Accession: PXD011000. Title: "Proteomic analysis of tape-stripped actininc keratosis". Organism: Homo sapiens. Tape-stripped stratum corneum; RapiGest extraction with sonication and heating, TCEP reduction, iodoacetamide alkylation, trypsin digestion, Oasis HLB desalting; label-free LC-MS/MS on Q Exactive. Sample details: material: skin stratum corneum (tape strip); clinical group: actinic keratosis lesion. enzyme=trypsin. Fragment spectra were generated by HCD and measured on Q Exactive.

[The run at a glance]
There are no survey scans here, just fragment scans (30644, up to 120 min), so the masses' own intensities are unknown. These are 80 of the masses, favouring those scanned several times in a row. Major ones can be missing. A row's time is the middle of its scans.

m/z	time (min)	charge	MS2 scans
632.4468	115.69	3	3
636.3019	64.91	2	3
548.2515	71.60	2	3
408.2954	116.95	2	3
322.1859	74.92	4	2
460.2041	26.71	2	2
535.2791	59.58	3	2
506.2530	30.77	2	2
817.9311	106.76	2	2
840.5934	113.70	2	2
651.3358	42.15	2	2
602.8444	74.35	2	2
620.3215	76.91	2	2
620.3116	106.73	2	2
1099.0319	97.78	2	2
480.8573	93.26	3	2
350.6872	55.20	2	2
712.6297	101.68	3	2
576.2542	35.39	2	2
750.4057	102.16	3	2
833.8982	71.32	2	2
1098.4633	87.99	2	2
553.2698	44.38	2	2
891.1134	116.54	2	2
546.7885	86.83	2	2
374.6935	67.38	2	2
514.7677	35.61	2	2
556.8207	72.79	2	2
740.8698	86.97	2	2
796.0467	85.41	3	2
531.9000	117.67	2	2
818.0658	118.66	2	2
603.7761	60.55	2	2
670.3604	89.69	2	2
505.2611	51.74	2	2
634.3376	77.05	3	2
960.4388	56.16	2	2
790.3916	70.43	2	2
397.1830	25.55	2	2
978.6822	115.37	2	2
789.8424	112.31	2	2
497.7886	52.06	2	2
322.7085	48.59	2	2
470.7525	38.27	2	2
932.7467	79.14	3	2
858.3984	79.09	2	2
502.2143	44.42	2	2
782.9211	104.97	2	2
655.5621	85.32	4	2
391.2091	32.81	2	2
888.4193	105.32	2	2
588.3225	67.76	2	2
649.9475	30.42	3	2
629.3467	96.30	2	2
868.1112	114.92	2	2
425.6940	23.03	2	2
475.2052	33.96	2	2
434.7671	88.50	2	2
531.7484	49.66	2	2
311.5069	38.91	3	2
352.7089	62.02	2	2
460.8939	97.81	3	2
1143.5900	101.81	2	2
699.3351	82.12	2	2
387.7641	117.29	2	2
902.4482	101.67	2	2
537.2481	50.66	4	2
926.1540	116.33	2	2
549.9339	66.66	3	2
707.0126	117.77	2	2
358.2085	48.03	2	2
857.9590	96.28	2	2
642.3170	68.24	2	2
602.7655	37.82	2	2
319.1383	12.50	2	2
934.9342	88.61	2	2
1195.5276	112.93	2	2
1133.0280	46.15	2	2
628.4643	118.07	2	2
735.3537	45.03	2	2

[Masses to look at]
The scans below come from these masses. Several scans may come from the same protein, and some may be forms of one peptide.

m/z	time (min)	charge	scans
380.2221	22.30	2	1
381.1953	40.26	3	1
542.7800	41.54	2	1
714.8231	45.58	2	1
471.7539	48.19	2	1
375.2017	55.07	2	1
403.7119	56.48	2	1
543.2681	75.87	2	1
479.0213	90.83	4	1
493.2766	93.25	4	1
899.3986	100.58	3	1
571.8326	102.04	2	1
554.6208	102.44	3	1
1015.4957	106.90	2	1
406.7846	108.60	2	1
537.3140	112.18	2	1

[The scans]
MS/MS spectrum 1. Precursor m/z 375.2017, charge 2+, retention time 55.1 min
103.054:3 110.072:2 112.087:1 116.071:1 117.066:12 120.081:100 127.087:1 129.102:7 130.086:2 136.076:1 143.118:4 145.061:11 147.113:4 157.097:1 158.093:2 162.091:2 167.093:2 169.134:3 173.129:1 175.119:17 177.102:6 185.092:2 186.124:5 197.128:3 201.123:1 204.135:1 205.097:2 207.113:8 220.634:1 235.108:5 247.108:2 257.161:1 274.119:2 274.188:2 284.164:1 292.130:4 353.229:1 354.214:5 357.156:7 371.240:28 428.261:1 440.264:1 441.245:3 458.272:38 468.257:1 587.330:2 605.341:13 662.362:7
Likeliest peptide: SGFSPVR (99%)
Ions assigned:
175.119 → y1
274.188 → y2
371.240 → y3
458.272 → y4
605.341 → y5
662.362 → y6
145.061 → b2
292.130 → b3
158.093 → y1-NH3
257.161 → y2-NH3
353.229 → y3-H2O
354.214 → y3-NH3
440.264 → y4-H2O
441.245 → y4-NH3
220.634 → y4-H2O^2
587.330 → y5-H2O
274.119 → b3-H2O
117.066 → a2
157.097 → int(SP-CO)
169.134 → int(PV-CO)
177.102 → int(GF-CO)
185.092 → int(SP)
197.128 → int(PV)
205.097 → int(GF)
207.113 → int(FS-CO)
235.108 → int(FS)
112.087 → imm R-NH3
120.081 → imm F

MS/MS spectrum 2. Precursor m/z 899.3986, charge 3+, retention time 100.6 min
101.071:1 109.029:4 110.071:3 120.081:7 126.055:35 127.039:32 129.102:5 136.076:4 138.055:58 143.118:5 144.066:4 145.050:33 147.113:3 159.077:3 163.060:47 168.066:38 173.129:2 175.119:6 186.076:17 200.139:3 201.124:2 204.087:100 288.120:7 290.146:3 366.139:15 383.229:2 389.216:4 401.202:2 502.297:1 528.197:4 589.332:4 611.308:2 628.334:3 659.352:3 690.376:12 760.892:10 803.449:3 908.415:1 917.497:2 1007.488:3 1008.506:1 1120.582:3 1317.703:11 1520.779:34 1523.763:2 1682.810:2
Likeliest peptide: TGEIN(HexNAc2Hex6)ITSIVDR (90%)
Ions assigned:
175.119 → y1
290.146 → y2
389.216 → y3
502.297 → y4
589.332 → y5
690.376 → y6
803.449 → y7
917.497 → y8
159.077 → b2
288.120 → b3
401.202 → b4
628.334 → b6
611.308 → b6-NH3
138.055 → oxonium HexNAc fragment
144.066 → oxonium HexNAc fragment
168.066 → oxonium HexNAc-2H2O
186.076 → oxonium HexNAc-H2O
204.087 → oxonium HexNAc
366.139 → oxonium HexHexNAc
528.197 → oxonium Hex2HexNAc
659.352 → Y0^2
760.892 → Y1^2
1317.703 → Y0
1520.779 → Y1
173.129 → int(SI-CO)
201.124 → int(SI)

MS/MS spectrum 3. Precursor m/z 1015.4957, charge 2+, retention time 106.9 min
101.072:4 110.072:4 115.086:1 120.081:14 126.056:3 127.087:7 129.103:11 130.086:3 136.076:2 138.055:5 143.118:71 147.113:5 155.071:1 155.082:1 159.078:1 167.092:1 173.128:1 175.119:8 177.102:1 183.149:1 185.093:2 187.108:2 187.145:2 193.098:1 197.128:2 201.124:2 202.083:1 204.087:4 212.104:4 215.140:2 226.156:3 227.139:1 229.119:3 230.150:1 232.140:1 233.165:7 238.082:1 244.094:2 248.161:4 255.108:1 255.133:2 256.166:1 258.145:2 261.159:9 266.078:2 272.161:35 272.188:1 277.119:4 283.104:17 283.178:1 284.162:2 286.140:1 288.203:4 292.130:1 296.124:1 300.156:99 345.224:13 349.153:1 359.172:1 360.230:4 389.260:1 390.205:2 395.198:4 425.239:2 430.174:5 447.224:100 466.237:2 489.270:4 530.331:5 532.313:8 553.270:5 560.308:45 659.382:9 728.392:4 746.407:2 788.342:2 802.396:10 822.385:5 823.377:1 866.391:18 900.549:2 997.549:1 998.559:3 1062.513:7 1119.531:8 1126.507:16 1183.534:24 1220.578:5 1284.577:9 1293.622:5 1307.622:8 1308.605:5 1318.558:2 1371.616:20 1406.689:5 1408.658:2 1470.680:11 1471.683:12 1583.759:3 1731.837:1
Likeliest peptide: (cam)-LEFIVSTGPYPSESAM(ox)TK (75%); other (25%)
Ions assigned:
147.113 → y1
248.161 → y2
395.198 → y3
466.237 → y4
553.270 → y5
866.391 → y8
1126.507 → y10
1183.534 → y11
1284.577 → y12
1371.616 → y13
1470.680 → y14
1583.759 → y15
300.156 → b2
447.224 → b3
560.308 → b4
659.382 → b5
746.407 → b6
129.103 → y1-H2O
130.086 → y1-NH3
230.150 → y2-H2O
489.270 → y5-CH4SO
802.396 → y8-CH4SO
1062.513 → y10-CH4SO
1119.531 → y11-CH4SO
1220.578 → y12-CH4SO
1406.689 → y14-CH4SO
728.392 → b6-H2O
143.118 → a1
272.161 → a2
532.313 → a4
127.087 → int(GP-CO)
155.082 → int(GP)
159.078 → int(TG)
185.093 → int(PS)
187.108 → int(VS)
233.165 → int(FI-CO)
261.159 → int(FI)
277.119 → int(EF)
360.230 → int(FIV)
390.205 → int(EFI)
120.081 → imm F
136.076 → imm Y
1471.683 → y14 isotope

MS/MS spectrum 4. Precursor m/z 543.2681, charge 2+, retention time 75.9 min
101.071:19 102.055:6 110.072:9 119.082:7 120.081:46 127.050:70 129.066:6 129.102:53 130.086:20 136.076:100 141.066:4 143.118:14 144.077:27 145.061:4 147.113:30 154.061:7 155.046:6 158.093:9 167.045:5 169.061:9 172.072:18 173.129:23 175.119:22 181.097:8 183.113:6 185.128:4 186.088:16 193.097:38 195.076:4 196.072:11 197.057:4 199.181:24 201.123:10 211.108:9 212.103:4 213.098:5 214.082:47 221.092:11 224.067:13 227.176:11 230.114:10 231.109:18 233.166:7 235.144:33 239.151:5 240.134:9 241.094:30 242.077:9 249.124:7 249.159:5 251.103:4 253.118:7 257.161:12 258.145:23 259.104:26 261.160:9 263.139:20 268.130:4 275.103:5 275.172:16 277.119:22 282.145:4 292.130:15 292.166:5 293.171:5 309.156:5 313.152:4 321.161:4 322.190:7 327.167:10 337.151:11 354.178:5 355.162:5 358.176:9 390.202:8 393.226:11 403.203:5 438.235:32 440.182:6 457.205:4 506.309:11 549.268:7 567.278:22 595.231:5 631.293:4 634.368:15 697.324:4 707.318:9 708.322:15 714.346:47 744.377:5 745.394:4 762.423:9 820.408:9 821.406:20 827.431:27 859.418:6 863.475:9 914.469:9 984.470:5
Likeliest peptide: (cam)-NSLFEYQK (85%); other (15%)
Ions assigned:
147.113 → y1
275.172 → y2
438.235 → y3
567.278 → y4
714.346 → y5
827.431 → y6
914.469 → y7
172.072 → b1
259.104 → b2
129.102 → y1-H2O
130.086 → y1-NH3
257.161 → y2-H2O
258.145 → y2-NH3
549.268 → y4-H2O
697.324 → y5-NH3
241.094 → b2-H2O
242.077 → b2-NH3
354.178 → b3-H2O
355.162 → b3-NH3
144.077 → a1
231.109 → a2
390.202 → int(LFE)
440.182 → int(FEY)
101.071 → imm Q
102.055 → imm E
120.081 → imm F
136.076 → imm Y

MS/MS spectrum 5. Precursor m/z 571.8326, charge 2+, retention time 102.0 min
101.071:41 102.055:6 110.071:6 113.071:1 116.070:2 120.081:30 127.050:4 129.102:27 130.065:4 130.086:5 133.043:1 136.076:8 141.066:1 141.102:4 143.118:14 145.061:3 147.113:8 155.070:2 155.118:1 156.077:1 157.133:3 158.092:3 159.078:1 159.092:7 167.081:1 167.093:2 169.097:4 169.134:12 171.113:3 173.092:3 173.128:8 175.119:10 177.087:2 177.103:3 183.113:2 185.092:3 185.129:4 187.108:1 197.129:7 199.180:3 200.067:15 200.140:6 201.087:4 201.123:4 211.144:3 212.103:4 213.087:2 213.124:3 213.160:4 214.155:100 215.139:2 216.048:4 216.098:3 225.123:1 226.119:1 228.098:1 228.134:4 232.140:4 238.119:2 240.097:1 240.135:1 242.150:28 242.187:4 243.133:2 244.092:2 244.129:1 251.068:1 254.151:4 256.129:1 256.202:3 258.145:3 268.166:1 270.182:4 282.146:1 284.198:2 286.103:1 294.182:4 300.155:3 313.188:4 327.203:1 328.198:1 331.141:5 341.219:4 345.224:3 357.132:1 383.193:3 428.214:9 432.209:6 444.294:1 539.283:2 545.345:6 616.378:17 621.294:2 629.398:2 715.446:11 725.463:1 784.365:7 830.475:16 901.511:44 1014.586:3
Likeliest peptide: (cam)-ALADVATVLGR (80%); other (20%)
Ions assigned:
175.119 → y1
232.140 → y2
345.224 → y3
444.294 → y4
545.345 → y5
616.378 → y6
715.446 → y7
830.475 → y8
901.511 → y9
1014.586 → y10
242.150 → b2
313.188 → b3
428.214 → b4
158.092 → y1-NH3
328.198 → y3-NH3
101.071 → a1
214.155 → a2
143.118 → int(VA-CO)
157.133 → int(LA-CO)
171.113 → int(VA)
173.092 → int(AT)
173.128 → int(TV-CO)
183.113 → int(TV-H2O)
185.129 → int(LA)
201.123 → int(TV)
213.160 → int(VL)
270.182 → int(VLG)
300.155 → int(LAD)

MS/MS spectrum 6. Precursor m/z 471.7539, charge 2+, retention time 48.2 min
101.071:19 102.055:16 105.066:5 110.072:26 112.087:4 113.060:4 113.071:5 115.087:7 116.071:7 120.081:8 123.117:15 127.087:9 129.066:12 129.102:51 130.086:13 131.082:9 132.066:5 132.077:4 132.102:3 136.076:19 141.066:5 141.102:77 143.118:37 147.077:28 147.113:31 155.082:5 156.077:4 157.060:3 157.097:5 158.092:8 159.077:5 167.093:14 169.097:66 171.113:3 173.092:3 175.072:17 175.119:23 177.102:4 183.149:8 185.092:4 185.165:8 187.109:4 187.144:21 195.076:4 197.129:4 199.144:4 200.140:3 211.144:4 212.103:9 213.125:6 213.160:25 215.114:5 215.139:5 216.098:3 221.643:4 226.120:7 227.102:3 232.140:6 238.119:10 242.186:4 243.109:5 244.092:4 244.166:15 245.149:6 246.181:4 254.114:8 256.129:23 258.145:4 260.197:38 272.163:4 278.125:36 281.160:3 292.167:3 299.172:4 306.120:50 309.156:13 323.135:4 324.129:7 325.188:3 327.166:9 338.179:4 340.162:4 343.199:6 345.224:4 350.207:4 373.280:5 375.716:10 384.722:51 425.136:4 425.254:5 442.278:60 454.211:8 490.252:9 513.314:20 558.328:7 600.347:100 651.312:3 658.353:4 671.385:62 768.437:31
Likeliest peptide: SSPASAPIGR (99%)
Ions assigned:
175.119 → y1
232.140 → y2
345.224 → y3
442.278 → y4
513.314 → y5
600.347 → y6
671.385 → y7
768.437 → y8
384.722 → y8^2
175.072 → b2
158.092 → y1-NH3
215.114 → y2-NH3
425.254 → y4-NH3
292.167 → y6-NH3^2
375.716 → y8-H2O^2
157.060 → b2-H2O
254.114 → b3-H2O
147.077 → a2
238.119 → int(SPA-H2O)
256.129 → int(SPA)
327.166 → int(PASA)
112.087 → imm R-NH3

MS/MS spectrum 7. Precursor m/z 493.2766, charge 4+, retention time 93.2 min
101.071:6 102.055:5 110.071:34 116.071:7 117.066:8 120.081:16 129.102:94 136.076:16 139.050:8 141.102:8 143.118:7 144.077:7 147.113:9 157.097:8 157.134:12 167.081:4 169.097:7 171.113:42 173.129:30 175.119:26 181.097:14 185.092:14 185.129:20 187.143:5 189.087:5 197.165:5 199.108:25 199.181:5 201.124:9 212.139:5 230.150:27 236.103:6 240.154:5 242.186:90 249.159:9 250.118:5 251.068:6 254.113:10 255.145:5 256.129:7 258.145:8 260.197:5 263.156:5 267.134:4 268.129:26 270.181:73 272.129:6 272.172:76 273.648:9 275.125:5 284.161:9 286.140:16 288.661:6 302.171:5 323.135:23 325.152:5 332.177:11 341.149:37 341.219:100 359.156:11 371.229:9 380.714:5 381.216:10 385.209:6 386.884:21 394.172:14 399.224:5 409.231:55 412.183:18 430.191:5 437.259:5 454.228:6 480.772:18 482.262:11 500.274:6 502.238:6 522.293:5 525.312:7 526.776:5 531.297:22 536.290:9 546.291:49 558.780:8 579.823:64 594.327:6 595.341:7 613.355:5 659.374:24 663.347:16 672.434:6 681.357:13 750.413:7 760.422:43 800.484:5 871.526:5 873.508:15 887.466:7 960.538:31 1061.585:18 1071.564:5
Likeliest peptide: (cam)-VIAPSSSLPTSLTIHHPR (90%)
Ions assigned:
175.119 → y1
272.172 → y2
409.231 → y3
546.291 → y4
273.648 → y4^2
659.374 → y5
760.422 → y6
380.714 → y6^2
873.508 → y7
437.259 → y7^2
960.538 → y8
480.772 → y8^2
1061.585 → y9
531.297 → y9^2
579.823 → y10^2
386.884 → y10^3
157.097 → b1
270.181 → b2
341.219 → b3
255.145 → y2-NH3
522.293 → y9-H2O^2
594.327 → b6-H2O
681.357 → b7-H2O
129.102 → a1
242.186 → a2
141.102 → int(AP-CO)
157.134 → int(IA-CO)
167.081 → int(PS-H2O)
169.097 → int(AP)
171.113 → int(PT-CO)
173.129 → int(SL-CO)
181.097 → int(PT-H2O)
185.092 → int(PS)
185.129 → int(IA)
189.087 → int(TS)
199.108 → int(PT)
201.124 → int(SL)
256.129 → int(APS)
268.129 → int(PTS-H2O)
275.125 → int(HH)
284.161 → int(TSL-H2O)
286.140 → int(PTS)
302.171 → int(TSL)
359.156 → int(PSSS)
385.209 → int(SSLP)
399.224 → int(SLPT)
500.274 → int(PTSLT)
613.355 → int(PTSLTI)
110.071 → imm H

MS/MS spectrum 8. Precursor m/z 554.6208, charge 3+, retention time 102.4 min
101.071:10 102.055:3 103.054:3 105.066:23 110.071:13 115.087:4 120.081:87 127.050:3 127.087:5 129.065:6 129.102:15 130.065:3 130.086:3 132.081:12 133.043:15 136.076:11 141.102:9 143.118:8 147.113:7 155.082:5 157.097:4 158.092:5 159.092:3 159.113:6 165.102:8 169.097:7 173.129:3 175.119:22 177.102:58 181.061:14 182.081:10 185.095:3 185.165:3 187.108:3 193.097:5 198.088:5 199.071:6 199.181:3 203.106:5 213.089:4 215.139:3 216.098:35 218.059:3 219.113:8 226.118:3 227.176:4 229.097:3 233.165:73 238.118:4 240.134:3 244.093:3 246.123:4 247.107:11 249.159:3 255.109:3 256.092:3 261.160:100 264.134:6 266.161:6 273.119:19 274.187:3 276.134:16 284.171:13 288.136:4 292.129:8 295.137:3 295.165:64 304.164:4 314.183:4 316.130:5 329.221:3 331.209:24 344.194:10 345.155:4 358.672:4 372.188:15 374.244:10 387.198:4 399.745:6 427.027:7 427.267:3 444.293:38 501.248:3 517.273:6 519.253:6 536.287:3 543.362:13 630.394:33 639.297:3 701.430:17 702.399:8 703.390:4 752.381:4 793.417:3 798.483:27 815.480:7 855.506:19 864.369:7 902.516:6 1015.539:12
Likeliest peptide: SQGVFQC(cam)GPASVIGVR (99%)
Ions assigned:
175.119 → y1
274.187 → y2
331.209 → y3
444.293 → y4
543.362 → y5
630.394 → y6
701.430 → y7
798.483 → y8
399.745 → y8^2
855.506 → y9
1015.539 → y10
216.098 → b2
273.119 → b3
372.188 → b4
519.253 → b5
864.369 → b8
158.092 → y1-NH3
314.183 → y3-NH3
427.267 → y4-NH3
198.088 → b2-H2O
199.071 → b2-NH3
255.109 → b3-H2O
256.092 → b3-NH3
501.248 → b5-H2O
344.194 → a4
226.118 → int(GPA)
304.164 → int(GVF)
101.071 → imm Q
120.081 → imm F
133.043 → imm C(cam)

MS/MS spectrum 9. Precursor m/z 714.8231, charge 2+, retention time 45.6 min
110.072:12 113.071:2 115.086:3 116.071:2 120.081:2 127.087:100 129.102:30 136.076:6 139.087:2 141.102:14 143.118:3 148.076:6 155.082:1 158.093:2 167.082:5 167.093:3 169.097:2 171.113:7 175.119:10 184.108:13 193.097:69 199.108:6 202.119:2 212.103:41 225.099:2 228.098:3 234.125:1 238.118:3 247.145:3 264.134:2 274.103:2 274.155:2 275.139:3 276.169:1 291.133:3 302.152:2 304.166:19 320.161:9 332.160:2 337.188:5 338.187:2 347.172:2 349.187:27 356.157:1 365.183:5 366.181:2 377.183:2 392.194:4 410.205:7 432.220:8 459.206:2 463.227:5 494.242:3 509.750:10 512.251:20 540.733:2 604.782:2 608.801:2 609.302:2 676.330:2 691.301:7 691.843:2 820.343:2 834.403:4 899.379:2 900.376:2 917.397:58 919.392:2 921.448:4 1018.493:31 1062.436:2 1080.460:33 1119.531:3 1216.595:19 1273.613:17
Likeliest peptide: (cam)-YKYPEGSDQER (85%); other (15%)
Ions assigned:
175.119 → y1
304.166 → y2
432.220 → y3
691.301 → y6
820.343 → y7
917.397 → y8
459.206 → y8^2
1080.460 → y9
540.733 → y9^2
604.782 → y10^2
349.187 → b2
512.251 → b3
609.302 → b4
158.093 → y1-NH3
899.379 → y8-H2O
900.376 → y8-NH3
332.160 → b2-NH3
494.242 → b3-H2O
193.097 → a1
274.103 → int(EGS)
136.076 → imm Y

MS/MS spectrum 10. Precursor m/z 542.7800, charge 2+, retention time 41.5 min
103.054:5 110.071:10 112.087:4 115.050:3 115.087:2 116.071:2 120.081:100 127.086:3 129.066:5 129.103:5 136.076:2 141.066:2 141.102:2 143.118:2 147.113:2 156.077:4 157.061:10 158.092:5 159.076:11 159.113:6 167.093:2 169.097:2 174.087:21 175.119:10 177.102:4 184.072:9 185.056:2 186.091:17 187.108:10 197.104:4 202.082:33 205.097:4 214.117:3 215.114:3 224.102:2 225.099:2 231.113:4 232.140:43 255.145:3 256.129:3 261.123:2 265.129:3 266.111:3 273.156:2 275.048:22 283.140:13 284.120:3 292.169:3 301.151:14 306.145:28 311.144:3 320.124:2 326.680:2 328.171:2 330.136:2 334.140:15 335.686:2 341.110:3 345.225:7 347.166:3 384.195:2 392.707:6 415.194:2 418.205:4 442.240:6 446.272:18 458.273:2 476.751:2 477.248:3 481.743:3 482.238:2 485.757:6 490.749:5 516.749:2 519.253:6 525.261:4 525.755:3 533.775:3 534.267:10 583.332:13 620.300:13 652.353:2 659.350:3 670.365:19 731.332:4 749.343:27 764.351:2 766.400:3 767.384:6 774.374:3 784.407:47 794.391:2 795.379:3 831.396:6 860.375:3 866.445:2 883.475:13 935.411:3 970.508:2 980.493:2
Likeliest peptide: NSVNSHTIGR (99%)
Ions assigned:
175.119 → y1
232.140 → y2
345.225 → y3
446.272 → y4
583.332 → y5
292.169 → y5^2
670.365 → y6
335.686 → y6^2
784.407 → y7
392.707 → y7^2
883.475 → y8
442.240 → y8^2
970.508 → y9
485.757 → y9^2
202.082 → b2
301.151 → b3
415.194 → b4
158.092 → y1-NH3
215.114 → y2-NH3
652.353 → y6-H2O
326.680 → y6-H2O^2
766.400 → y7-H2O
767.384 → y7-NH3
384.195 → y7-NH3^2
866.445 → y8-NH3
476.751 → y9-H2O^2
477.248 → y9-NH3^2
184.072 → b2-H2O
185.056 → b2-NH3
283.140 → b3-H2O
311.144 → b6-H2O^2
418.205 → b8-H2O^2
174.087 → a2
273.156 → a3
533.775 → parent-H2O^2
534.267 → parent-NH3^2
159.113 → int(SV-CO)
169.097 → int(SV-H2O)
187.108 → int(SV)
197.104 → int(SH-CO)
214.117 → int(VN)
225.099 → int(SH)
110.071 → imm H
112.087 → imm R-NH3

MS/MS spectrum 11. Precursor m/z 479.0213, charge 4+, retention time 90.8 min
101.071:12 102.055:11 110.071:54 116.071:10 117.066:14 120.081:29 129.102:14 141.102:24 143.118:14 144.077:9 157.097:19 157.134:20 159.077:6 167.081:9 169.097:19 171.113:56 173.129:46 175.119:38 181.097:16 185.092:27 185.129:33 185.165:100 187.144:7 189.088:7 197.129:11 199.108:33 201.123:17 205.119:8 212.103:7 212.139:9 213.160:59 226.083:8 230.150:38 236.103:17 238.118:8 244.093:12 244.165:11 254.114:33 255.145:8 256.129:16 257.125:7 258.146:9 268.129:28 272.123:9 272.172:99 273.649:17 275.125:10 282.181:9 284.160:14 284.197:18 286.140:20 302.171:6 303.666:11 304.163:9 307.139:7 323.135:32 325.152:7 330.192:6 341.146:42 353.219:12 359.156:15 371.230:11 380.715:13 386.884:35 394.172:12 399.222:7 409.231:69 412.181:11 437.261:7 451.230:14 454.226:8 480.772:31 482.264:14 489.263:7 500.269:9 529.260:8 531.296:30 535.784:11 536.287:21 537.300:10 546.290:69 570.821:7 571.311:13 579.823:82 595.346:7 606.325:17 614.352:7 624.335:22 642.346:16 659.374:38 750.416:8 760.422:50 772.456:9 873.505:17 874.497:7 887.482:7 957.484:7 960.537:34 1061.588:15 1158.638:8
Relative to scan 7, the neutral mass is about 57.02 Da lighter. The peaks in common include scan 7's y7, y7^2, y8, y8^2, y9, y9^2, y10^2 and y10^3. Moved by the same mass: that scan's b2 to 213.160, b3 to 284.197.
Likeliest peptide: VIAPSSSLPTSLTIHHPR (98%)
Ions assigned:
175.119 → y1
272.172 → y2
409.231 → y3
205.119 → y3^2
546.290 → y4
273.649 → y4^2
659.374 → y5
330.192 → y5^2
760.422 → y6
380.715 → y6^2
873.505 → y7
437.261 → y7^2
960.537 → y8
480.772 → y8^2
1061.588 → y9
531.296 → y9^2
1158.638 → y10
579.823 → y10^2
386.884 → y10^3
213.160 → b2
284.197 → b3
642.346 → b7
255.145 → y2-NH3
529.260 → y4-NH3
570.821 → y10-H2O^2
571.311 → y10-NH3^2
537.300 → b6-H2O
624.335 → b7-H2O
185.165 → a2
614.352 → a7
141.102 → int(AP-CO)
157.097 → int(PS-CO)
157.134 → int(IA-CO)
167.081 → int(PS-H2O)
169.097 → int(AP)
171.113 → int(PT-CO)
173.129 → int(SL-CO)
181.097 → int(PT-H2O)
185.092 → int(PS)
185.129 → int(IA)
189.088 → int(TS)
199.108 → int(PT)
201.123 → int(SL)
238.118 → int(APS-H2O)
254.114 → int(PSS-H2O)
256.129 → int(APS)
268.129 → int(PTS-H2O)
272.123 → int(PSS)
275.125 → int(HH)
282.181 → int(IAP)
284.160 → int(TSL-H2O)
286.140 → int(PTS)
302.171 → int(TSL)
359.156 → int(PSSS)
399.222 → int(SLPT)
500.269 → int(PTSLT)
110.071 → imm H

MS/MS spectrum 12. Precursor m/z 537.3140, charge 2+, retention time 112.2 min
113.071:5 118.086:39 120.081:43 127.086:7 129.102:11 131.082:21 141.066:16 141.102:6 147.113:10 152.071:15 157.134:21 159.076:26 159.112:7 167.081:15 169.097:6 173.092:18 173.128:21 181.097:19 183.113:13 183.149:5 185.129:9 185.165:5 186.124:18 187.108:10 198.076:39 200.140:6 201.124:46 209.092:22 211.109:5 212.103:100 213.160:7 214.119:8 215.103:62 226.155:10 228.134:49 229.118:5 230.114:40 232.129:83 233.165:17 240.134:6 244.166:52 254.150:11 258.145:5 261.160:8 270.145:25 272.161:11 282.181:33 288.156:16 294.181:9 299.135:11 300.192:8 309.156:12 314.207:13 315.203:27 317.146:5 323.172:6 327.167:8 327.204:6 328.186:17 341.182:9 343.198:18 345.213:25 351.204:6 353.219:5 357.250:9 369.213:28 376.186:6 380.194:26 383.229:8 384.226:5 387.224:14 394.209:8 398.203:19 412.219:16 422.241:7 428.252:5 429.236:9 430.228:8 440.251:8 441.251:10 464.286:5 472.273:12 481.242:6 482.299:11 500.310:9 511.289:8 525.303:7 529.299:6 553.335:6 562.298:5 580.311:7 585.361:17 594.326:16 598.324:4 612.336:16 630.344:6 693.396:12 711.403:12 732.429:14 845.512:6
Likeliest peptide: ASAISVTVLNV (99%)
Ions assigned:
118.086 → y1
232.129 → y2
345.213 → y3
159.076 → b2
230.114 → b3
343.198 → b4
430.228 → b5
529.299 → b6
630.344 → b7
214.119 → y2-H2O
215.103 → y2-NH3
327.204 → y3-H2O
328.186 → y3-NH3
141.066 → b2-H2O
212.103 → b3-H2O
412.219 → b5-H2O
511.289 → b6-H2O
612.336 → b7-H2O
711.403 → b8-H2O
131.082 → a2
315.203 → a4
254.150 → int(SAI-H2O)
270.145 → int(SVT-H2O)
272.161 → int(SAI)
282.181 → int(ISV-H2O)
288.156 → int(SVT)
300.192 → int(ISV)
314.207 → int(TVL)
387.224 → int(SVTV)
428.252 → int(TVLN)

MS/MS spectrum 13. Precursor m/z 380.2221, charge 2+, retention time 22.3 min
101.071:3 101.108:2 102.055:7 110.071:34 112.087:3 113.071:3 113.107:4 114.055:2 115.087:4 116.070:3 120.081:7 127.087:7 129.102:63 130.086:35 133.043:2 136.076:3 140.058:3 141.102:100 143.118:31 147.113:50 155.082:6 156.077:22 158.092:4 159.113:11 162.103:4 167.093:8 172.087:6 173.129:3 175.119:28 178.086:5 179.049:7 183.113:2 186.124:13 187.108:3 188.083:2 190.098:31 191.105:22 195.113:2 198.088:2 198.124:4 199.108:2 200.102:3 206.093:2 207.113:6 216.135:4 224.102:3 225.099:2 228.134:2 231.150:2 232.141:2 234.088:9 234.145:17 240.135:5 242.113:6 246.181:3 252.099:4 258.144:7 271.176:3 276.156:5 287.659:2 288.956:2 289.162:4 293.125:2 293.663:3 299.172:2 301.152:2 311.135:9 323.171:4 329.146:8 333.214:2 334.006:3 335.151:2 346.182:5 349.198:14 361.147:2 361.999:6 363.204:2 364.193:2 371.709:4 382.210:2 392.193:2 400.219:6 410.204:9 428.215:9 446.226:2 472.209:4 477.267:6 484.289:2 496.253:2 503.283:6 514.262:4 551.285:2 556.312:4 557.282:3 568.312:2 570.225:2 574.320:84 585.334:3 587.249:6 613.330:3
Likeliest peptide: (cam)-KPGSSVK (90%)
Ions assigned:
147.113 → y1
246.181 → y2
333.214 → y3
477.267 → y5
574.320 → y6
186.124 → b1
514.262 → b5
613.330 → b6
129.102 → y1-H2O
130.086 → y1-NH3
556.312 → y6-H2O
323.171 → b3-NH3
410.204 → b4-NH3
496.253 → b5-H2O
585.334 → a6
371.709 → parent-NH3^2
224.102 → int(PGS-H2O)
242.113 → int(PGS)
329.146 → int(PGSS)
428.215 → int(PGSSV)
101.108 → imm K

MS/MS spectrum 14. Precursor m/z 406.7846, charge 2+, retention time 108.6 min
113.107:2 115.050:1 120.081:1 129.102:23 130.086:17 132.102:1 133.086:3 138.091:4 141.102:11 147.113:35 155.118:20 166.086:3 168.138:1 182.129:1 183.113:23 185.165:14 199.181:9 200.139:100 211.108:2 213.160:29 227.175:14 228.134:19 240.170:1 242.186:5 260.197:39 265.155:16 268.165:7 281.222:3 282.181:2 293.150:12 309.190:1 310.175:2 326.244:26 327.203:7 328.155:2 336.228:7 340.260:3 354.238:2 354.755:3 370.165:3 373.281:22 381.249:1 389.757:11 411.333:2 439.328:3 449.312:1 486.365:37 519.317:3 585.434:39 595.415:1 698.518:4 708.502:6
Likeliest peptide: NLVLLLK (99%)
Ions assigned:
147.113 → y1
260.197 → y2
373.281 → y3
486.365 → y4
585.434 → y5
698.518 → y6
228.134 → b2
327.203 → b3
129.102 → y1-H2O
130.086 → y1-NH3
242.186 → y2-H2O
211.108 → b2-NH3
309.190 → b3-H2O
310.175 → b3-NH3
200.139 → a2
185.165 → int(LV-CO)
199.181 → int(LL-CO)
213.160 → int(LV)
227.175 → int(LL)
326.244 → int(LVL)
340.260 → int(LLL)
439.328 → int(LVLL)

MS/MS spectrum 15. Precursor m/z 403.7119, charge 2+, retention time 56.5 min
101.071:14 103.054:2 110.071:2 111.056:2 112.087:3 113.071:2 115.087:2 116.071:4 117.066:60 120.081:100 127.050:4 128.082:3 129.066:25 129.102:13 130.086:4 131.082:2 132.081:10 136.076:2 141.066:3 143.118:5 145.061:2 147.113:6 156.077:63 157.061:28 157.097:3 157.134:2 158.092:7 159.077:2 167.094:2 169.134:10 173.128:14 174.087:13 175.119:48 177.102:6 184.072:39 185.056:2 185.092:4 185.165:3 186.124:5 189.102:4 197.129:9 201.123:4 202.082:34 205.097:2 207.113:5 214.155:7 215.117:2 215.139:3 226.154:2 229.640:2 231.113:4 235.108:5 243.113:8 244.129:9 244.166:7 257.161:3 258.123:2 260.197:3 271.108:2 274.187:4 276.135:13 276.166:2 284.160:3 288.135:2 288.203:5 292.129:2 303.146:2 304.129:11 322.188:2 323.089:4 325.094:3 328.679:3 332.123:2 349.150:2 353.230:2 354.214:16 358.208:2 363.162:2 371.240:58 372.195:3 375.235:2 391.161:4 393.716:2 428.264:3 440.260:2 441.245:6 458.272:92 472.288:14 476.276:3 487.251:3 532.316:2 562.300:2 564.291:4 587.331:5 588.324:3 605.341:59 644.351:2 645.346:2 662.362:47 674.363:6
Relative to scan 1, this peptide measures about 57.02 Da heavier. Shared peaks include scan 1's y1, y2, y3, y4, y5 and y6. Moved by the same mass: scan 1's b2 to 202.082, b3 to 349.150.
Likeliest peptide: (cam)-SGFSPVR (90%)
Ions assigned:
175.119 → y1
274.187 → y2
371.240 → y3
458.272 → y4
229.640 → y4^2
605.341 → y5
662.362 → y6
145.061 → b1
202.082 → b2
349.150 → b3
158.092 → y1-NH3
257.161 → y2-NH3
353.230 → y3-H2O
354.214 → y3-NH3
440.260 → y4-H2O
441.245 → y4-NH3
587.331 → y5-H2O
644.351 → y6-H2O
184.072 → b2-H2O
117.066 → a1
174.087 → a2
157.097 → int(SP-CO)
169.134 → int(PV-CO)
177.102 → int(GF-CO)
185.092 → int(SP)
197.129 → int(PV)
205.097 → int(GF)
207.113 → int(FS-CO)
235.108 → int(FS)
284.160 → int(SPV)
292.129 → int(GFS)
112.087 → imm R-NH3
120.081 → imm F

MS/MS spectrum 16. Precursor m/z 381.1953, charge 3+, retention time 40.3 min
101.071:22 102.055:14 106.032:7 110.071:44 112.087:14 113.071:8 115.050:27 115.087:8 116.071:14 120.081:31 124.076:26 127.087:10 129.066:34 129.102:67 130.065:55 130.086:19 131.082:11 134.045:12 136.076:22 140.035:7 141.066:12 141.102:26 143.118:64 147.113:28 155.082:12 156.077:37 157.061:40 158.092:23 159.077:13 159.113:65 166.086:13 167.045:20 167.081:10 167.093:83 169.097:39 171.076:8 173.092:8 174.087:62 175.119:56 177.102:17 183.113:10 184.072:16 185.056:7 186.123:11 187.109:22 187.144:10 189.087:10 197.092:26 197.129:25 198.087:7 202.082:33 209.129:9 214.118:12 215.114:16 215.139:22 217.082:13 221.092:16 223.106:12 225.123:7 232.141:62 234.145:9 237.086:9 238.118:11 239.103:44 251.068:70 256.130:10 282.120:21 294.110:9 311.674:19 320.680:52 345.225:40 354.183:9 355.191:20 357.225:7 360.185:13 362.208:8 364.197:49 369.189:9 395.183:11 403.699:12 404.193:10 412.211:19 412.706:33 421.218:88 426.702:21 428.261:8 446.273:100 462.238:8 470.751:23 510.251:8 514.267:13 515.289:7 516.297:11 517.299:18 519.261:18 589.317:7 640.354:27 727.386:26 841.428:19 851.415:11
Relative to scan 10, this peptide measures about 57.02 Da heavier. The peaks in common include that scan's b2, y1, y2, y3 and y4. Shifted by that mass, divided by the ion's charge: scan 10's y5 to 640.354, y5^2 to 320.680, y6 to 727.386, y6^2 to 364.197, y7 to 841.428.
Likeliest peptide: NSVNSH(cam)TIGR (90%)
Ions assigned:
175.119 → y1
232.141 → y2
345.225 → y3
446.273 → y4
640.354 → y5
320.680 → y5^2
727.386 → y6
364.197 → y6^2
841.428 → y7
421.218 → y7^2
470.751 → y8^2
514.267 → y9^2
202.082 → b2
158.092 → y1-NH3
215.114 → y2-NH3
428.261 → y4-H2O
311.674 → y5-H2O^2
355.191 → y6-H2O^2
412.211 → y7-H2O^2
412.706 → y7-NH3^2
462.238 → y8-NH3^2
184.072 → b2-H2O
185.056 → b2-NH3
174.087 → a2
110.071 → imm H
112.087 → imm R-NH3

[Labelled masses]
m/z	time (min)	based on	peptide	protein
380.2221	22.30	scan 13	(cam)-KPGSSVK	IGHV1-69D (or a close relative)
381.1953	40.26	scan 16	NSVNSH(cam)TIGR	TGM3
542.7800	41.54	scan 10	NSVNSHTIGR	TGM3
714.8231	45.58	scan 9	(cam)-YKYPEGSDQER	TGM3
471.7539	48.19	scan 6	SSPASAPIGR	TGM3
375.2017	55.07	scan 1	SGFSPVR	TGM3
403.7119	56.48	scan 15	(cam)-SGFSPVR	TGM3
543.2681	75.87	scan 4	(cam)-NSLFEYQK	FGA
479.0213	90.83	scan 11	VIAPSSSLPTSLTIHHPR	DSG1
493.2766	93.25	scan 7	(cam)-VIAPSSSLPTSLTIHHPR	DSG1
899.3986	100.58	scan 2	TGEIN(HexNAc2Hex6)ITSIVDR	DSG1
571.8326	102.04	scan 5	(cam)-ALADVATVLGR (uncertain)	NCSTN, if the peptide is right
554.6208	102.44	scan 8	SQGVFQC(cam)GPASVIGVR	TGM3
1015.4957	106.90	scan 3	(cam)-LEFIVSTGPYPSESAM(ox)TK (uncertain)	TGM3, if the peptide is right
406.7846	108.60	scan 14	NLVLLLK	TGM3
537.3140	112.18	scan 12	ASAISVTVLNV	DSG1

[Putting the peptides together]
- Scans 1, 6, 8, 9, 10, 14, 15 and 16: 6 peptides of Protein-glutamine gamma-glutamyltransferase E (TGM3, Q08188). These scans cover residues 101-110, 263-269, 361-376, 412-421, 440-450 and 500-506 of its 693 residues. Scan 3 may belong here too.
- Scans 2, 7, 11 and 12: 3 peptides of Desmoglein-1 (DSG1, Q02413). These scans cover residues 106-117, 369-379 and 898-915 of its 1049 residues.